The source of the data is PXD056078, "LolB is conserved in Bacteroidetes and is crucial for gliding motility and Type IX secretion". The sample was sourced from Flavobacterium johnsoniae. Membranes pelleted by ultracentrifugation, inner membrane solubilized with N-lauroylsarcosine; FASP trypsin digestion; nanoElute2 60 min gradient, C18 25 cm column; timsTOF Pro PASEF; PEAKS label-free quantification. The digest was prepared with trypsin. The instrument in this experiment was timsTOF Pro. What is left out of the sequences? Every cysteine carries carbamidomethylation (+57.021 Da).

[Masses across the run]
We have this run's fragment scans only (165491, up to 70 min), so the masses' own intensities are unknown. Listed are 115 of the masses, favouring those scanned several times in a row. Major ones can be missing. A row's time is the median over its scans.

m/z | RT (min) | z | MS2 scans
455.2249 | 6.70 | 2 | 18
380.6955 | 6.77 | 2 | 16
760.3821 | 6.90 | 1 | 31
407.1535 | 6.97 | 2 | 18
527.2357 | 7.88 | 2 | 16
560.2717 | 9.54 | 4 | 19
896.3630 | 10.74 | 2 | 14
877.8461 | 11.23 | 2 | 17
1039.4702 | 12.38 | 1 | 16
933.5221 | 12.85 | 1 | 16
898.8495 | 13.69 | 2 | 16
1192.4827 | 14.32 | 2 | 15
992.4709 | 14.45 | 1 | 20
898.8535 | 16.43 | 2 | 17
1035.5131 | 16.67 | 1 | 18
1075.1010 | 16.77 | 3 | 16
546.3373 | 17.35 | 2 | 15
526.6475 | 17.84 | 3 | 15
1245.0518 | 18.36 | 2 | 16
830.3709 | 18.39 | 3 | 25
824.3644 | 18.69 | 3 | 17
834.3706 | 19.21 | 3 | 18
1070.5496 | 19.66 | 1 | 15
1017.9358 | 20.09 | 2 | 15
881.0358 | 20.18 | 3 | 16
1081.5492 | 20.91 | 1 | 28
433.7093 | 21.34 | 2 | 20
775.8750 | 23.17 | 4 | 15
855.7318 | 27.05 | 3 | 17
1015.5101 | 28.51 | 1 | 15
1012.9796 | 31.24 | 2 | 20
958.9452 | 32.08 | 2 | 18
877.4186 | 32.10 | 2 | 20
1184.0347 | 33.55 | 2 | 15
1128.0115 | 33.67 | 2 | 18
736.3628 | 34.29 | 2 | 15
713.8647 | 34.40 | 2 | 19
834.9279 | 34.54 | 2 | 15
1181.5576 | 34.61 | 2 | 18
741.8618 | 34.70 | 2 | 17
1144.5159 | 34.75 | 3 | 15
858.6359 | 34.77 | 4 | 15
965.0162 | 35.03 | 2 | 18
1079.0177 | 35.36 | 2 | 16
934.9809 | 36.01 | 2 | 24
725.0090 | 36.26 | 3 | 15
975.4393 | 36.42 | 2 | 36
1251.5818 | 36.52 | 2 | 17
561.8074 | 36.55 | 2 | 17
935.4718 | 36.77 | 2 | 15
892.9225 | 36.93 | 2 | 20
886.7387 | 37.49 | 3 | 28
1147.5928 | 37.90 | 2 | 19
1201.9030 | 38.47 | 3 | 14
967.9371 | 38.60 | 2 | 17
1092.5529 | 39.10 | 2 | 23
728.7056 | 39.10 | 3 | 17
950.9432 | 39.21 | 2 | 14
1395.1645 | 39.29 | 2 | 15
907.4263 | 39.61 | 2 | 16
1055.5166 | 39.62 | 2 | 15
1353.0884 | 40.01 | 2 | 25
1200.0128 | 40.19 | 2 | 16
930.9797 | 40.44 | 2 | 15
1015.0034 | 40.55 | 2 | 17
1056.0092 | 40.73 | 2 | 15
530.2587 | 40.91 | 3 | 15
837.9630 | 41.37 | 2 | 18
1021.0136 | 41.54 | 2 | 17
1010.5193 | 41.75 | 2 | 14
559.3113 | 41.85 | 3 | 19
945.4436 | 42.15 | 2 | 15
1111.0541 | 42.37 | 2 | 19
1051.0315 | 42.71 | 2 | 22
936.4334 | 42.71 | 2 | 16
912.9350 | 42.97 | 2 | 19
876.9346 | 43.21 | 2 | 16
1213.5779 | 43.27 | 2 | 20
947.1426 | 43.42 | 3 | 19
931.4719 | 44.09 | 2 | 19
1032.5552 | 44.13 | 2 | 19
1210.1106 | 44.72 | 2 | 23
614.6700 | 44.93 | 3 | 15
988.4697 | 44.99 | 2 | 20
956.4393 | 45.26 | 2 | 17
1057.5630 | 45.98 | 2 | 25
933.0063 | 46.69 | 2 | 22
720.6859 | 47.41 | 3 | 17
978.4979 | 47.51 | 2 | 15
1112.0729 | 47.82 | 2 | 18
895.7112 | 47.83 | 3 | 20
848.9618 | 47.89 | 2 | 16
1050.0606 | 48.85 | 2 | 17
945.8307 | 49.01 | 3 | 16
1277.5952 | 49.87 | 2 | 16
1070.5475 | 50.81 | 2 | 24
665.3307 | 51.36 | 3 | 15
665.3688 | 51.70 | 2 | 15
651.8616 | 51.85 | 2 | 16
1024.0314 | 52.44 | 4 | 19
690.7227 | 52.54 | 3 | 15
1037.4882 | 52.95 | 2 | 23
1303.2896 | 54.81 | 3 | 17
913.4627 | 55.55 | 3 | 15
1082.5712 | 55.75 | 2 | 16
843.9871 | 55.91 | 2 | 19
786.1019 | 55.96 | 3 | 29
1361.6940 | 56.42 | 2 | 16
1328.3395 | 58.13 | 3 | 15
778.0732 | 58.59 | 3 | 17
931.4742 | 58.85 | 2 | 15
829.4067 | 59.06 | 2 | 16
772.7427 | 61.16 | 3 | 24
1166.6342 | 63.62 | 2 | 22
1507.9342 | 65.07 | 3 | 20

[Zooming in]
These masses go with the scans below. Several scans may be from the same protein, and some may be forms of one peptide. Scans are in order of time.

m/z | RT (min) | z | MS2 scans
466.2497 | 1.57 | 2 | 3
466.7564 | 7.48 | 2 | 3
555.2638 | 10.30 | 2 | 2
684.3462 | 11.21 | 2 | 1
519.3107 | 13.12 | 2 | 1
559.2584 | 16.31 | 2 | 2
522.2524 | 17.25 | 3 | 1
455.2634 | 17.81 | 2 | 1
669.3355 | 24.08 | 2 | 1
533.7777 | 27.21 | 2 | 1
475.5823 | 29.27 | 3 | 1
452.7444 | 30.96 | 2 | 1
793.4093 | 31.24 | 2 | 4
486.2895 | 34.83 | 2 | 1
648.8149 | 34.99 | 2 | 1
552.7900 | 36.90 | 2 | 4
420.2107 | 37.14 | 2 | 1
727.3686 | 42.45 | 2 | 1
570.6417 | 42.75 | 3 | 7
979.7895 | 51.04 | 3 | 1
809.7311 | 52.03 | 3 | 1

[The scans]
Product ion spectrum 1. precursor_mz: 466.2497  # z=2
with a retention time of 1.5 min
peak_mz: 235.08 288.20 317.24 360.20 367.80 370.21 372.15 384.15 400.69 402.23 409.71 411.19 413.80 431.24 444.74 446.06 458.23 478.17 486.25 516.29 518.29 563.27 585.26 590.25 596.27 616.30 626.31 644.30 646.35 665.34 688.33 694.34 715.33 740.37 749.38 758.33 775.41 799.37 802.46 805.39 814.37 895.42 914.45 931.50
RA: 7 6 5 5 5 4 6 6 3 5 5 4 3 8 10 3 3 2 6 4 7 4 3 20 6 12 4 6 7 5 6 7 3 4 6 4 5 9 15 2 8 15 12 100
Plausible peptides:
1. ERQTELR 0.90
From: Topoisomerase-4 subunit A (SAMN05444388_105220, A0A1M5P390)
Ions assigned: [(288.20, "y2+ +LR"), (518.29, "y4+ +TE"), (646.35, "y5+ +Q"), (802.46, "y6+ +R"), (644.30, "b5+"), (616.30, "a5+"), (931.50, "parent+")]

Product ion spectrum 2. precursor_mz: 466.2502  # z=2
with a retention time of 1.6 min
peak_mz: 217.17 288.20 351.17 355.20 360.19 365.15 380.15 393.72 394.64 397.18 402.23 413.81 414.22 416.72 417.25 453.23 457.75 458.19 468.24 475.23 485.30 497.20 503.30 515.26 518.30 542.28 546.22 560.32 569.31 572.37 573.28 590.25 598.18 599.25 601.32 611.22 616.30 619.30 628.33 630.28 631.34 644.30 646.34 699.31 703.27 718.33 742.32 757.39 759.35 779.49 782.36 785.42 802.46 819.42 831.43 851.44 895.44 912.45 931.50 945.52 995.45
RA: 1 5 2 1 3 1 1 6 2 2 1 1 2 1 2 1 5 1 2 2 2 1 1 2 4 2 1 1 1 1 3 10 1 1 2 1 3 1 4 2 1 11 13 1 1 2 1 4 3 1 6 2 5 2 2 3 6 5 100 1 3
The same precursor as scan 1 and at about the same time. The peaks in common include scan 1's b5+, y2+, y4+, y5+ and y6+.
Plausible peptides:
1. ERQTELR 0.99
From: Topoisomerase-4 subunit A (SAMN05444388_105220, A0A1M5P390)
Ions assigned: [(288.20, "y2+ +LR"), (417.25, "y3+ +E"), (518.30, "y4+ +T"), (646.34, "y5+ +Q"), (802.46, "y6+ +R"), (414.22, "b3+ +ERQ"), (515.26, "b4+ +T"), (644.30, "b5+ +E"), (757.39, "b6+ +L"), (785.42, "y6-NH3+"), (397.18, "b3-NH3+"), (616.30, "a5+"), (457.75, "parent-NH3++"), (931.50, "parent+")]

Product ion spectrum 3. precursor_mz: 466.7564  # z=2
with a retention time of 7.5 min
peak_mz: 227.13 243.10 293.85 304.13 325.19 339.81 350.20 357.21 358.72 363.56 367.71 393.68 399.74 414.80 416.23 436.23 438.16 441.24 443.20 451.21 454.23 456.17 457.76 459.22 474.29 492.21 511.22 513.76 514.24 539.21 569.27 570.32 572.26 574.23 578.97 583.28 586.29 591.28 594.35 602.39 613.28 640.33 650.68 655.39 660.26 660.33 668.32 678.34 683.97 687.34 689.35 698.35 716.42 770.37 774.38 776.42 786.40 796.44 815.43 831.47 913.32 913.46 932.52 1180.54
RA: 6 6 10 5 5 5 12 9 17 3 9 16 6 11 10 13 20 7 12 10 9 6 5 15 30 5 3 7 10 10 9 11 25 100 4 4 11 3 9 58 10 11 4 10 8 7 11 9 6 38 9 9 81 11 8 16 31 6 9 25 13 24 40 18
Plausible peptides:
1. TDNKDIVK 0.99
From: Phospholipid/cholesterol/gamma-HCH transport system ATP-binding protein (SAMN05444388_103436, A0A1M5LER4)
Ions assigned: [(474.29, "y4+"), (602.39, "y5+ +K"), (716.42, "y6+ +N"), (358.72, "y6++"), (831.47, "y7+ +D"), (416.23, "y7++"), (459.22, "b4+"), (687.34, "b6+ +DI"), (786.40, "b7+ +V"), (350.20, "y6-NH3++"), (457.76, "parent-H2O++")]

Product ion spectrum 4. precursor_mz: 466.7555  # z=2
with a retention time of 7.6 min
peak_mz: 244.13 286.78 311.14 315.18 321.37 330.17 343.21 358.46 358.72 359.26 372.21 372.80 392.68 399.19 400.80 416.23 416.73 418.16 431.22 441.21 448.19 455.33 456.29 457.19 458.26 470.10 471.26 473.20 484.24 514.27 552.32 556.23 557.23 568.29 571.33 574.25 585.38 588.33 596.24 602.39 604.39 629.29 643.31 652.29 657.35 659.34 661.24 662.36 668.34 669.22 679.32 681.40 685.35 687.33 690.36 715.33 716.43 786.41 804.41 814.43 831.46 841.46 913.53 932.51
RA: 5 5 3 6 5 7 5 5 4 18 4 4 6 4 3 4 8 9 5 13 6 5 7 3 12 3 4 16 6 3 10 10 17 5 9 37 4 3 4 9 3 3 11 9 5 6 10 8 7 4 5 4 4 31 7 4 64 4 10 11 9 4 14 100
Same precursor as scan 3 and at about the same time. Recurring here: scan 3's b6+, b7+, y5+, y6+, y6++, y7+ and y7++.
Plausible peptides:
1. TDNKDIVK 0.99
From: Phospholipid/cholesterol/gamma-HCH transport system ATP-binding protein (SAMN05444388_103436, A0A1M5LER4)
Ions assigned: [(359.26, "y3+ +IVK"), (602.39, "y5+ +KD"), (716.43, "y6+ +N"), (358.72, "y6++"), (831.46, "y7+ +D"), (416.23, "y7++"), (574.25, "b5+"), (687.33, "b6+ +I"), (786.41, "b7+ +V"), (456.29, "y4-H2O+"), (814.43, "y7-NH3+"), (441.21, "b4-H2O+"), (556.23, "b5-H2O+"), (659.34, "a6+"), (932.51, "parent+"), (471.26, "int(NKDI)"), (473.20, "int(DNKD)")]

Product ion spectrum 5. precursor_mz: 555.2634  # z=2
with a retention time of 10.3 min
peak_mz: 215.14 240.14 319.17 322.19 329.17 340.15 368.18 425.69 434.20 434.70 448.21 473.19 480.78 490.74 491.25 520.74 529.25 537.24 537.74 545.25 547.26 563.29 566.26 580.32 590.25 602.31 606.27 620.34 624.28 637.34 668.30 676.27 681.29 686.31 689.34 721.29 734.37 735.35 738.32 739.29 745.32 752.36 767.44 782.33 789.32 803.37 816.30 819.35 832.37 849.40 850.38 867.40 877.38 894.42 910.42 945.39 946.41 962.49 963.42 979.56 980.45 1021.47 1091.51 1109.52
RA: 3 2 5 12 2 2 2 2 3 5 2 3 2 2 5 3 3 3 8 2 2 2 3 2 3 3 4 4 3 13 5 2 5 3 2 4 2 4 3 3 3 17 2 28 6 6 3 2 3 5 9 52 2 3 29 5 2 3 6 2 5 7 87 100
Plausible peptides:
1. ELDDGRYNK 0.99
From: Topoisomerase-4 subunit A (SAMN05444388_105220, A0A1M5P390)
Ions assigned: [(580.32, "y4+"), (637.34, "y5+ +G"), (319.17, "y5++"), (752.36, "y6+ +D"), (867.40, "y7+ +D"), (434.20, "y7++"), (490.74, "y8++ +L"), (473.19, "b4+"), (686.31, "b6+ +GR"), (963.42, "b8+ +YN"), (563.29, "y4-NH3+"), (734.37, "y6-H2O+"), (735.35, "y6-NH3+"), (368.18, "y6-NH3++"), (849.40, "y7-H2O+"), (850.38, "y7-NH3+"), (425.69, "y7-NH3++"), (340.15, "b3-H2O+"), (668.30, "b6-H2O+"), (946.41, "b8-NH3+"), (215.14, "a2+"), (1109.52, "parent+")]
Likely co-fragmented peptide: AEKTDEDFR/2 at m/z 555.76, with y2+ 322.19, y4+ 566.26, y5+ 681.29, y6+ 782.33, y7+ 910.42

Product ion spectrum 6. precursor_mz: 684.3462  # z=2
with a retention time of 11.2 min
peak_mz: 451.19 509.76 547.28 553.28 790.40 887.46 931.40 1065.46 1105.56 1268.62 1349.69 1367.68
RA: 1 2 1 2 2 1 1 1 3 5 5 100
Plausible peptides:
1. VYSDLDKDEKR 0.90
From: Phospholipid/cholesterol/gamma-HCH transport system ATP-binding protein (SAMN05444388_103436, A0A1M5LER4)
Ions assigned: [(547.28, "y4+"), (790.40, "y6+ +DK"), (509.76, "y8++ +DL"), (1105.56, "y9+ +S"), (553.28, "y9++"), (1268.62, "y10+ +Y"), (1065.46, "b9+"), (1367.68, "parent+")]

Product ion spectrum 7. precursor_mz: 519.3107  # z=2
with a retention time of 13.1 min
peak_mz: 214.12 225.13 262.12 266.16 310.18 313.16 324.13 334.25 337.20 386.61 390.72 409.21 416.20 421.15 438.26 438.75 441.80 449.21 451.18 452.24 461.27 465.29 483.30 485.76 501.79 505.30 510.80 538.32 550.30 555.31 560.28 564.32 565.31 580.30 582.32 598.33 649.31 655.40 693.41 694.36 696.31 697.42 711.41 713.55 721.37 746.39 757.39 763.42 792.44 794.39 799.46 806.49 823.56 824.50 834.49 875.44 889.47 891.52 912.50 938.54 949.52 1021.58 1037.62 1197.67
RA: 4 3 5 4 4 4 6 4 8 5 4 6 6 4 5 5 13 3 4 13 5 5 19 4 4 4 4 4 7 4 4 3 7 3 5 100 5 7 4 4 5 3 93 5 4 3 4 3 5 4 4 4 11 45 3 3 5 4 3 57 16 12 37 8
Plausible peptides:
1. VNLIDAHKK 0.99
From: Phospholipid/cholesterol/gamma-HCH transport system ATP-binding protein (SAMN05444388_103436, A0A1M5LER4)
Ions assigned: [(483.30, "y4+"), (598.33, "y5+ +D"), (711.41, "y6+ +I"), (824.50, "y7+ +L"), (938.54, "y8+ +N"), (214.12, "b2+ +VN"), (555.31, "b5+ +LID"), (465.29, "y4-H2O+"), (693.41, "y6-H2O+"), (806.49, "y7-H2O+"), (746.39, "b7-NH3+"), (510.80, "parent-NH3++"), (266.16, "int(HK)")]

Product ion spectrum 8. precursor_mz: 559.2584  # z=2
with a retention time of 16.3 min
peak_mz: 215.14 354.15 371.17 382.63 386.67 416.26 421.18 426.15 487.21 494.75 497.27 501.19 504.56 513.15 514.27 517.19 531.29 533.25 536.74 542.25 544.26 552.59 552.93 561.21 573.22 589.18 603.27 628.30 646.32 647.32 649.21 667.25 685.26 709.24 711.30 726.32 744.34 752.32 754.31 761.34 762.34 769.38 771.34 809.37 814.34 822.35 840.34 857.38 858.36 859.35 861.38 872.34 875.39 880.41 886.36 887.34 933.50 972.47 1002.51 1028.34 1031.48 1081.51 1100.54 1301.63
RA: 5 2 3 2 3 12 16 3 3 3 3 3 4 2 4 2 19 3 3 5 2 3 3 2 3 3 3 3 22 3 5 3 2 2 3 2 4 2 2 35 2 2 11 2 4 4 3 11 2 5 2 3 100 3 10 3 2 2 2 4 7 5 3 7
Plausible peptides:
1. EINDDDLQR 0.99
From: Topoisomerase-4 subunit A (SAMN05444388_105220, A0A1M5P390)
Ions assigned: [(416.26, "y3+ +LQR"), (531.29, "y4+ +D"), (646.32, "y5+ +D"), (761.34, "y6+ +D"), (875.39, "y7+ +N"), (494.75, "y8++ +I"), (628.30, "y5-H2O+"), (857.38, "y7-H2O+"), (858.36, "y7-NH3+"), (215.14, "a2+")]

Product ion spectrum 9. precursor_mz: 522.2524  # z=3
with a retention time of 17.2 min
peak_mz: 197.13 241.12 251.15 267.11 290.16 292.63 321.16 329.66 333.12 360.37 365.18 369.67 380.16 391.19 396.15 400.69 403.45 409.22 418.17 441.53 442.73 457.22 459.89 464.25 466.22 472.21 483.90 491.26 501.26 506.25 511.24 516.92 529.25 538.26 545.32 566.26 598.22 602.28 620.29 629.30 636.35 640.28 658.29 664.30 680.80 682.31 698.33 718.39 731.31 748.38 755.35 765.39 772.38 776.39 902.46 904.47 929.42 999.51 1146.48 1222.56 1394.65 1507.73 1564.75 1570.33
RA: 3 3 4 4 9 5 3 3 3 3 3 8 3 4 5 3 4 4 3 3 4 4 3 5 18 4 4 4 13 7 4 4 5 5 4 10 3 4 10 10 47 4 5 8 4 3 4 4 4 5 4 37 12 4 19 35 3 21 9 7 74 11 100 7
Plausible peptides:
1. GLHEEPHEIANYR 0.99
From: Methionine aminopeptidase (map, A0A1M7DSH5)
Ions assigned: [(636.35, "y5+"), (765.39, "y6+ +E"), (902.46, "y7+ +H"), (999.51, "y8+ +P"), (629.30, "y10++ +EE"), (1394.65, "y11+ +H"), (1507.73, "y12+ +L"), (566.26, "b5+"), (400.69, "b7++ +PH"), (929.42, "b8+ +E"), (321.16, "y2-NH3+"), (442.73, "y7-H2O++"), (620.29, "y10-H2O++"), (290.16, "b3-H2O+"), (538.26, "a5+"), (1564.75, "parent+"), (251.15, "int(LH)"), (396.15, "int(HEE)")]

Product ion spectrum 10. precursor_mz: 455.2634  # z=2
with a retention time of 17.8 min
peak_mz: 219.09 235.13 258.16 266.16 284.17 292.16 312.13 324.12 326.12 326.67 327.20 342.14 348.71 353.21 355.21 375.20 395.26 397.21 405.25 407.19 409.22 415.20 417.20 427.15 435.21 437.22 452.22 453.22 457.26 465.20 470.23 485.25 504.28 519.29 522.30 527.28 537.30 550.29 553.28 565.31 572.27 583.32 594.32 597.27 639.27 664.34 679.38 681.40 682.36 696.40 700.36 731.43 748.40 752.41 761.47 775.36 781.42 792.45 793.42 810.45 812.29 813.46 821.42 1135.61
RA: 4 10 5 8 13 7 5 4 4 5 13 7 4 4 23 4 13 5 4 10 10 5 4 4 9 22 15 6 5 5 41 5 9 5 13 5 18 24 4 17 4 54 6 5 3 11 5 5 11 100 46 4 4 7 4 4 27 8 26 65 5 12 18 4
Against scan 7, this peptide measures about 128.09 Da lighter. Shifted by that mass: scan 7's y4+ to 355.21 (y3+ here), y5+ to 470.23 (y4+ here), y6+ to 583.32 (y5+ here), y7+ to 696.40 (y6+ here), y8+ to 810.45 (y7+ here).
Plausible peptides:
1. VNLIDAHK 0.99
From: Phospholipid/cholesterol/gamma-HCH transport system ATP-binding protein (SAMN05444388_103436, A0A1M5LER4)
Ions assigned: [(284.17, "y2+ +HK"), (355.21, "y3+ +A"), (470.23, "y4+ +D"), (583.32, "y5+ +I"), (292.16, "y5++"), (696.40, "y6+ +L"), (348.71, "y6++"), (810.45, "y7+ +N"), (327.20, "b3+ +VNL"), (266.16, "y2-H2O+"), (452.22, "y4-H2O+"), (453.22, "y4-NH3+"), (565.31, "y5-H2O+"), (679.38, "y6-NH3+"), (792.45, "y7-H2O+"), (793.42, "y7-NH3+"), (397.21, "y7-NH3++"), (537.30, "b5-H2O+"), (437.22, "int(IDAH)")]

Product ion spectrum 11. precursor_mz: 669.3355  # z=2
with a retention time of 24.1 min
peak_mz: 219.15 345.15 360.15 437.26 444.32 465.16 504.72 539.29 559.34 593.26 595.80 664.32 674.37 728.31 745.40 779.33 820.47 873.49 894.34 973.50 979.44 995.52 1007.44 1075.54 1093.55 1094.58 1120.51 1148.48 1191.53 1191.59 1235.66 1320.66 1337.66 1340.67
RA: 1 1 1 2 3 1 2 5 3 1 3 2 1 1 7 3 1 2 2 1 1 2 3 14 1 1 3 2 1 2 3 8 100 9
Plausible peptides:
1. FDSDKADDLIAK 0.99
From: Topoisomerase-4 subunit A (SAMN05444388_105220, A0A1M5P390)
Ions assigned: [(444.32, "y4+"), (559.34, "y5+ +D"), (674.37, "y6+ +D"), (745.40, "y7+ +A"), (873.49, "y8+ +K"), (437.26, "y8++"), (595.80, "y11++ +DSD"), (465.16, "b4+"), (593.26, "b5+ +K"), (779.33, "b7+ +AD"), (894.34, "b8+ +D"), (1007.44, "b9+ +L"), (1120.51, "b10+ +I"), (1337.66, "parent+")]

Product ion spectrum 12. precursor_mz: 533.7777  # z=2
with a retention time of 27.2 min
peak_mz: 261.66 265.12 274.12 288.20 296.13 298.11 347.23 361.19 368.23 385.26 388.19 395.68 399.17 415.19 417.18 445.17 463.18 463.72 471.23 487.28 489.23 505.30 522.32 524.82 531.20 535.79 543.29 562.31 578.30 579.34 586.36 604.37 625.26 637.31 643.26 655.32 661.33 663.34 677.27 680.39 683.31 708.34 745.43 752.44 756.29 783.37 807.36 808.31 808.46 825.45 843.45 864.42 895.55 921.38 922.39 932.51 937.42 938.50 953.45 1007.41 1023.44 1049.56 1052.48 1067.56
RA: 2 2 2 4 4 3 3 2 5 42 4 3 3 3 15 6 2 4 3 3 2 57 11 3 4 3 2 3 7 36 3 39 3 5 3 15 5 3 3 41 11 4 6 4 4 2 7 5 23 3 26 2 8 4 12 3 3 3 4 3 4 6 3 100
Plausible peptides:
1. EEGFVGTSLK 0.99
From: Topoisomerase-4 subunit A (SAMN05444388_105220, A0A1M5P390)
Ions assigned: [(347.23, "y3+ +SLK"), (505.30, "y5+ +GT"), (604.37, "y6+ +V"), (808.46, "y8+ +GF"), (463.18, "b4+"), (807.36, "b8+"), (487.28, "y5-H2O+"), (586.36, "y6-H2O+"), (298.11, "b3-H2O+"), (445.17, "b4-H2O+")]

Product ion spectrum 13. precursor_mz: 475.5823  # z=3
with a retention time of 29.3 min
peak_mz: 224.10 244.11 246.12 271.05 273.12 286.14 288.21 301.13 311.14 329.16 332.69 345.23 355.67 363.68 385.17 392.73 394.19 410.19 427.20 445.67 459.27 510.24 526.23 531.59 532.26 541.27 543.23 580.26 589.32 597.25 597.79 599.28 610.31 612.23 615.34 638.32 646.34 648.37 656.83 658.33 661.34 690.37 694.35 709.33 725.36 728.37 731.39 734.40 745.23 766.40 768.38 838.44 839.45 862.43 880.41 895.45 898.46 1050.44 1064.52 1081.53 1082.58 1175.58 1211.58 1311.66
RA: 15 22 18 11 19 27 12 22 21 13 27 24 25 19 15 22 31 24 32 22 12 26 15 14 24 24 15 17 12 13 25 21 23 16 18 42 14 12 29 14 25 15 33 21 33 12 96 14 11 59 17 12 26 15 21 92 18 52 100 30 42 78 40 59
Plausible peptides:
1. ITEWGLSYDGRK 0.90
From: Topoisomerase-4 subunit A (SAMN05444388_105220, A0A1M5P390)
Ions assigned: [(638.32, "y5+"), (725.36, "y6+ +S"), (838.44, "y7+ +L"), (1081.53, "y9+ +WG"), (541.27, "y9++"), (1064.52, "y9-NH3+"), (532.26, "y9-H2O++")]

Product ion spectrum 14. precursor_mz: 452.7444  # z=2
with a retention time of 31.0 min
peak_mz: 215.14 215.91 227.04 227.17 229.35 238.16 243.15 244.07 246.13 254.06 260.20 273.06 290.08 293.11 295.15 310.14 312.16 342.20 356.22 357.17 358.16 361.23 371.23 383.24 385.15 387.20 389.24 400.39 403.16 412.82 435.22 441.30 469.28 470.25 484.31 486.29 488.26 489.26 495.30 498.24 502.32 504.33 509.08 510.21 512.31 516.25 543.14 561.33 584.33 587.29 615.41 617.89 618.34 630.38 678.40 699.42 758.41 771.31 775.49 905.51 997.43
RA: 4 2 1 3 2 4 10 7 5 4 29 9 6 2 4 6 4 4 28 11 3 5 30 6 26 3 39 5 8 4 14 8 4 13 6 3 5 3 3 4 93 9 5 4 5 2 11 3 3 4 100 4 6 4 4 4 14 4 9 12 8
Plausible peptides:
1. ECLIEIK 0.98
From: Response regulator receiver domain-containing protein (SAMN05444388_10557, A0A1M5NM26)
Ions assigned: [(260.20, "y2+ +IK"), (389.24, "y3+ +E"), (502.32, "y4+ +I"), (615.41, "y5+ +L"), (290.08, "b2+ +EC"), (403.16, "b3+ +L"), (516.25, "b4+ +I"), (371.23, "y3-H2O+"), (484.31, "y4-H2O+"), (758.41, "y6-NH3+"), (385.15, "b3-H2O+"), (498.24, "b4-H2O+"), (356.22, "int(LIE)"), (387.20, "int(CLI)")]

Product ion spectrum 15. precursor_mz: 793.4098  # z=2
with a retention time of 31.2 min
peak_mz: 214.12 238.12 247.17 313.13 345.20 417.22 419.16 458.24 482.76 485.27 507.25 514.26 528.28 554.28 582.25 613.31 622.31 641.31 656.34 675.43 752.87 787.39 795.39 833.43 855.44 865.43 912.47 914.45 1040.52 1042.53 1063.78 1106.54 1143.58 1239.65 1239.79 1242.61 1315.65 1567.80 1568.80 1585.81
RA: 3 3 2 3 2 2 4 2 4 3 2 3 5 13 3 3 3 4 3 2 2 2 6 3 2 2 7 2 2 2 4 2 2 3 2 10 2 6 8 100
Plausible peptides:
1. RIM(ox)HSLKELDDGR 0.90
From: Topoisomerase-4 subunit A (SAMN05444388_105220, A0A1M5P390)
Ions assigned: [(417.22, "b3+ +RIM(ox)"), (554.28, "b4+ +H"), (641.31, "b5+ +S"), (1239.65, "b10+"), (1585.81, "parent+")]

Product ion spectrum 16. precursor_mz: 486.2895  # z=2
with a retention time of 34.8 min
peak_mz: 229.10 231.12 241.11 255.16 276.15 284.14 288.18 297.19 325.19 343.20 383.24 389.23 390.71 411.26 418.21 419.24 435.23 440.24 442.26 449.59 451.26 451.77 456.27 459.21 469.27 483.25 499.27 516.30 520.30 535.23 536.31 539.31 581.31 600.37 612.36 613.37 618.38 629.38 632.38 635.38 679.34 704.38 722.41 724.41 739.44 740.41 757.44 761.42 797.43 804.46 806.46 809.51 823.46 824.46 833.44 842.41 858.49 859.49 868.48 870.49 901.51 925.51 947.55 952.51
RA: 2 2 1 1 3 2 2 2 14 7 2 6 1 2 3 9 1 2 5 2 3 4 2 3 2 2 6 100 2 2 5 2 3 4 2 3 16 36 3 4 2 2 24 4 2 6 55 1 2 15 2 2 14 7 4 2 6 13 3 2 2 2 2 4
Plausible peptides:
1. LTQIPMIR 0.99
From: Topoisomerase-4 subunit A (SAMN05444388_105220, A0A1M5P390)
Ions assigned: [(419.24, "y3+ +MIR"), (516.30, "y4+ +P"), (629.38, "y5+ +I"), (757.44, "y6+ +Q"), (858.49, "y7+ +T"), (343.20, "b3+ +LTQ"), (499.27, "y4-NH3+"), (612.36, "y5-NH3+"), (740.41, "y6-NH3+"), (325.19, "b3-H2O+"), (536.31, "b5-NH3+"), (229.10, "int(PM)")]

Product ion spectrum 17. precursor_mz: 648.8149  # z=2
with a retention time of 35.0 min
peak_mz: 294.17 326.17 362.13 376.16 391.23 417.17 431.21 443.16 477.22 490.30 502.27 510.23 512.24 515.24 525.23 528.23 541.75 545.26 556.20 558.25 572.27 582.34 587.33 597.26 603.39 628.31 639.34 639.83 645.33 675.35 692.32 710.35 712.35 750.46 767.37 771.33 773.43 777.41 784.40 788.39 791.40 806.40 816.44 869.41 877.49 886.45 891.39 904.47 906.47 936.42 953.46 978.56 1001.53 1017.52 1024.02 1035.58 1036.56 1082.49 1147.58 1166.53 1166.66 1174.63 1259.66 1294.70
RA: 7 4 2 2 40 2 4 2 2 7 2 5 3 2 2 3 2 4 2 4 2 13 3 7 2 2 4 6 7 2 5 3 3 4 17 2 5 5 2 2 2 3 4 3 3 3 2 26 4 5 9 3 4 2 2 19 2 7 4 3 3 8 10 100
Plausible peptides:
1. ITEWGLSYDGR 0.99
From: Topoisomerase-4 subunit A (SAMN05444388_105220, A0A1M5P390)
Ions assigned: [(510.23, "y4+"), (597.26, "y5+ +S"), (710.35, "y6+ +L"), (767.37, "y7+ +G"), (953.46, "y8+ +W"), (477.22, "y8++"), (1082.49, "y9+ +E"), (541.75, "y9++"), (936.42, "y8-NH3+"), (1166.53, "y10-NH3+"), (326.17, "b3-H2O+")]
Likely co-fragmented peptide: MKGNNFIVPFK/2 at m/z 647.85, with y3+ 391.23, b4+ 431.21, y4+ 490.30, b5+ 545.26, y5+ 603.39, b6+ 692.32, y6+ 750.46, b8+ 904.47, b9+ 1001.53

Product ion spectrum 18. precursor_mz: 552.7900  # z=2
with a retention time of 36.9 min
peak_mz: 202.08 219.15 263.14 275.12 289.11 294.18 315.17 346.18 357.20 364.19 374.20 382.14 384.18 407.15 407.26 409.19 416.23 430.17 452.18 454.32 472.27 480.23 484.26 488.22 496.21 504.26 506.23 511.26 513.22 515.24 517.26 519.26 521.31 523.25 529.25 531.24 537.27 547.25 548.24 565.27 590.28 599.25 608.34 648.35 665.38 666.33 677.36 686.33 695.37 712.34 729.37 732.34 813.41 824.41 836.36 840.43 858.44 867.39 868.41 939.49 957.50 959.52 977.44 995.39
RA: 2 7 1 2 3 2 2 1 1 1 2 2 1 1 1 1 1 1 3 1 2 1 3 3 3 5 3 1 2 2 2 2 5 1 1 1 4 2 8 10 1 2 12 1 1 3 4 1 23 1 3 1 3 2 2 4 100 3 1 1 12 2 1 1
Plausible peptides:
1. FVYSSNLFK 0.99
From: Phospholipid/cholesterol/gamma-HCH transport system ATP-binding protein (SAMN05444388_103436, A0A1M5LER4)
Ions assigned: [(294.18, "y2+ +FK"), (407.26, "y3+ +L"), (521.31, "y4+ +N"), (608.34, "y5+ +S"), (695.37, "y6+ +S"), (858.44, "y7+ +Y"), (957.50, "y8+ +V"), (677.36, "y6-H2O+"), (840.43, "y7-H2O+"), (939.49, "y8-H2O+"), (219.15, "a2+"), (202.08, "int(SN)"), (315.17, "int(SNL)"), (452.18, "int(YSSN)")]

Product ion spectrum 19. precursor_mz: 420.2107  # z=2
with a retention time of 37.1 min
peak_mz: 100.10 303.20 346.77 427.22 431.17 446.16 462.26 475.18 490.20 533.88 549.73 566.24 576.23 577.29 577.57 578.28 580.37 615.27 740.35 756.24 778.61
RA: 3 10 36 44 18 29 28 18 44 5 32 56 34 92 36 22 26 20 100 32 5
Plausible peptides:
1. VYSDLDK 0.90
From: Phospholipid/cholesterol/gamma-HCH transport system ATP-binding protein (SAMN05444388_103436, A0A1M5LER4)
Ions assigned: [(577.29, "y5+"), (740.35, "y6+ +Y"), (578.28, "b5+"), (431.17, "int(SDLD)")]

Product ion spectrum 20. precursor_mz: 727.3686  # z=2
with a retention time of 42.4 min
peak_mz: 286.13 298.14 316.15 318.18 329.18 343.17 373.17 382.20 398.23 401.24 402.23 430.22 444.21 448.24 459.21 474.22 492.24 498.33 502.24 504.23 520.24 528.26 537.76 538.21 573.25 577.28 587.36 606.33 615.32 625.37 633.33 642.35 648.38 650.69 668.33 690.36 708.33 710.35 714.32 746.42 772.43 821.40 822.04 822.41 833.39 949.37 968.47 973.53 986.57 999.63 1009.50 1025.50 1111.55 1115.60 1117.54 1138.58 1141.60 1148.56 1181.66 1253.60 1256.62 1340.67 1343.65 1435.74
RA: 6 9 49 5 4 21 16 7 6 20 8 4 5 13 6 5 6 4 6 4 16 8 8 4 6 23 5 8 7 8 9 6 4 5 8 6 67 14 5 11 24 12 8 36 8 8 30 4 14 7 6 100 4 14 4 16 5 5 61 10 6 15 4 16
Plausible peptides:
1. ISDIGFIMETEAK 0.99
From: Methionine aminopeptidase (map, A0A1M7DSH5)
Ions assigned: [(448.24, "y4+"), (577.28, "y5+ +E"), (708.33, "y6+ +M"), (821.40, "y7+ +I"), (968.47, "y8+ +F"), (1025.50, "y9+ +G"), (1138.58, "y10+ +I"), (1253.60, "y11+ +D"), (316.15, "b3+ +ISD"), (633.33, "b6+ +IGF"), (746.42, "b7+ +I"), (329.18, "y3-H2O+"), (430.22, "y4-H2O+"), (298.14, "b3-H2O+"), (615.32, "b6-H2O+"), (318.18, "int(IGF)"), (373.17, "int(SDIG)")]

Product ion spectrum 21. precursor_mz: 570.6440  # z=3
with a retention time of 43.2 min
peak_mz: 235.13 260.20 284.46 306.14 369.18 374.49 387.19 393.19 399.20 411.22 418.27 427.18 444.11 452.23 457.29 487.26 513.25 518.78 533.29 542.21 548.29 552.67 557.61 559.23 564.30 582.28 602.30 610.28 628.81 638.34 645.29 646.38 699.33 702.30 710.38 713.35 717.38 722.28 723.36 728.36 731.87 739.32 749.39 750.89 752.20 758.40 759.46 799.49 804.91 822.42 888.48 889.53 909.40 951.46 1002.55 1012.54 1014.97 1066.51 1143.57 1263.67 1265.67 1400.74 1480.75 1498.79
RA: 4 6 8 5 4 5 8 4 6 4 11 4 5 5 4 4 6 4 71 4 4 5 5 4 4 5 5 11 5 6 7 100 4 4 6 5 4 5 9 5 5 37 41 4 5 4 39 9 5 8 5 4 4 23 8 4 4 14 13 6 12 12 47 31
Plausible peptides:
1. VLPHNFNELIDASIK 0.99
From: Topoisomerase-4 subunit A (SAMN05444388_105220, A0A1M5P390)
Ions assigned: [(260.20, "y2+ +IK"), (418.27, "y4+ +AS"), (533.29, "y5+ +D"), (646.38, "y6+ +I"), (759.46, "y7+ +L"), (1002.55, "y9+ +NE"), (1263.67, "y11+ +NF"), (1400.74, "y12+ +H"), (749.39, "y13++ +P"), (822.42, "b7+"), (951.46, "b8+ +E"), (1480.75, "y13-NH3+"), (387.19, "int(IDAS)"), (610.28, "int(PHNFN)"), (739.32, "int(PHNFNE)")]

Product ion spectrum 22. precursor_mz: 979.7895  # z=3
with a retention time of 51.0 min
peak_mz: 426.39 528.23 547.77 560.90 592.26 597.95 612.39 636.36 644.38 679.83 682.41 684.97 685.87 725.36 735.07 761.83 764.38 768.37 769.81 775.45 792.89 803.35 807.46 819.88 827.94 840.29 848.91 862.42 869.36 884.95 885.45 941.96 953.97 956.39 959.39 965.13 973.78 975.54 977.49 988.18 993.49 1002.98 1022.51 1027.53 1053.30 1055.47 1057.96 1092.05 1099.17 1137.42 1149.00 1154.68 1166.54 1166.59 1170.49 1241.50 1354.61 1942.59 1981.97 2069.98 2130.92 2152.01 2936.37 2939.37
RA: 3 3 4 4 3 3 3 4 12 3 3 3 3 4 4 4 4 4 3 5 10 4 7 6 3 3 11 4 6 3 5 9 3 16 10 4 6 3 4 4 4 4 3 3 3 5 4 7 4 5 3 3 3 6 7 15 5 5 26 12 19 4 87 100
Plausible peptides:
1. GKPFTLYPDFMTQGIADVSNYNDGMR 0.90
From: Topoisomerase-4 subunit A (SAMN05444388_105220, A0A1M5P390)
Ions assigned: [(869.36, "y7+"), (956.39, "y8+ +S"), (1055.47, "y9+ +V"), (528.23, "y9++"), (1170.49, "y10+ +D"), (1354.61, "y12+ +IA"), (2130.92, "y19+"), (644.38, "b6+"), (1166.59, "b10+"), (848.91, "b15++"), (941.96, "b17++ +AD"), (1981.97, "b18+ +V"), (1092.05, "b20++ +SN"), (761.83, "y14-NH3++"), (973.78, "parent-H2O+++")]

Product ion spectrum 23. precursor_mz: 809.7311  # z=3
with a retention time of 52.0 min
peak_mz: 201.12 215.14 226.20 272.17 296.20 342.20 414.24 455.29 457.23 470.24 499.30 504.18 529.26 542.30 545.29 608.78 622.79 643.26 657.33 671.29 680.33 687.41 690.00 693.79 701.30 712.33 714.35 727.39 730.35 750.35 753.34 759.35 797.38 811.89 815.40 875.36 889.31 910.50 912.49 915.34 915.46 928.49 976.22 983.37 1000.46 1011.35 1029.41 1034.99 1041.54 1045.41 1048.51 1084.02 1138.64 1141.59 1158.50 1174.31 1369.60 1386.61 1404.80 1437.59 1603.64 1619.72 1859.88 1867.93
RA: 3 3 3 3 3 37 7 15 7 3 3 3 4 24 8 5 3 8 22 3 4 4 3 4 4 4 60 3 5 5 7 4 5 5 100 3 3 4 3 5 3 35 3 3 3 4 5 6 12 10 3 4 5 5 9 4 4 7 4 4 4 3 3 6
Plausible peptides:
1. DLLIDCQGNWGNILTGDGAAAPR 0.99
From: Topoisomerase-4 subunit A (SAMN05444388_105220, A0A1M5P390)
Ions assigned: [(414.24, "y4+"), (542.30, "y6+ +GA"), (657.33, "y7+ +D"), (714.35, "y8+ +G"), (815.40, "y9+ +T"), (928.49, "y10+ +L"), (342.20, "b3+ +DLL"), (455.29, "b4+ +I"), (730.35, "b6+ +DC"), (1386.61, "b12+"), (1034.99, "y20-NH3++"), (712.33, "b6-H2O+"), (1369.60, "b12-NH3+"), (201.12, "a2+")]

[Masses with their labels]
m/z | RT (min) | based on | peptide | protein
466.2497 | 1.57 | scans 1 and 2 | ERQTELR | Topoisomerase-4 subunit A (A0A1M5P390)
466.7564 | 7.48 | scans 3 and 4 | TDNKDIVK | Phospholipid/cholesterol/gamma-HCH transport system ATP-binding protein (A0A1M5LER4)
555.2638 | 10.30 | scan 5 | ELDDGRYNK | Topoisomerase-4 subunit A (A0A1M5P390)
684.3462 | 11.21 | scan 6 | VYSDLDKDEKR | Phospholipid/cholesterol/gamma-HCH transport system ATP-binding protein (A0A1M5LER4)
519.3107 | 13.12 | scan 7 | VNLIDAHKK | Phospholipid/cholesterol/gamma-HCH transport system ATP-binding protein (A0A1M5LER4)
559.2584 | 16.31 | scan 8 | EINDDDLQR | Topoisomerase-4 subunit A (A0A1M5P390)
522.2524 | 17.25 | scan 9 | GLHEEPHEIANYR | map
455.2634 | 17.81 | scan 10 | VNLIDAHK | Phospholipid/cholesterol/gamma-HCH transport system ATP-binding protein (A0A1M5LER4)
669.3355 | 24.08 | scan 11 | FDSDKADDLIAK | Topoisomerase-4 subunit A (A0A1M5P390)
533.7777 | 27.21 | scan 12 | EEGFVGTSLK | Topoisomerase-4 subunit A (A0A1M5P390)
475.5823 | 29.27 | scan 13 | ITEWGLSYDGRK | Topoisomerase-4 subunit A (A0A1M5P390)
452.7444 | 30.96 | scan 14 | ECLIEIK | Response regulator receiver domain-containing protein (A0A1M5NM26)
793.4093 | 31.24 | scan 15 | RIM(ox)HSLKELDDGR | Topoisomerase-4 subunit A (A0A1M5P390)
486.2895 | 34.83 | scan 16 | LTQIPMIR | Topoisomerase-4 subunit A (A0A1M5P390)
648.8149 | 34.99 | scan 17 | ITEWGLSYDGR | Topoisomerase-4 subunit A (A0A1M5P390)
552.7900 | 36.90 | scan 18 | FVYSSNLFK | Phospholipid/cholesterol/gamma-HCH transport system ATP-binding protein (A0A1M5LER4)
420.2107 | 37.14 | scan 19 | VYSDLDK | Phospholipid/cholesterol/gamma-HCH transport system ATP-binding protein (A0A1M5LER4)
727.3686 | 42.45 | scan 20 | ISDIGFIMETEAK | map
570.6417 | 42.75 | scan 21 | VLPHNFNELIDASIK | Topoisomerase-4 subunit A (A0A1M5P390)
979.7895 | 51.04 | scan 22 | GKPFTLYPDFMTQGIADVSNYNDGMR | Topoisomerase-4 subunit A (A0A1M5P390)
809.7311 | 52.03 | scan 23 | DLLIDCQGNWGNILTGDGAAAPR | Topoisomerase-4 subunit A (A0A1M5P390)

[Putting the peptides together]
- Scans 1, 2, 5, 8, 11, 12, 13, 15, 16, 17, 21, 22 and 23: 12 peptides of Topoisomerase-4 subunit A (SAMN05444388_105220, A0A1M5P390). These scans cover residues 96-111, 141-163, 182-193, 222-236, 240-265, 444-460, 464-475, 510-516 and 538-547 of its 906 residues.
- Scans 3, 4, 6, 7, 10, 18 and 19: 6 peptides of Phospholipid/cholesterol/gamma-HCH transport system ATP-binding protein (SAMN05444388_103436, A0A1M5LER4). These scans cover residues 64-74, 125-133 and 228-244 of its 254 residues.
- Scans 9 and 20: 2 peptides of Methionine aminopeptidase (map, A0A1M7DSH5). These scans cover residues 143-155 and 173-185 of its 254 residues.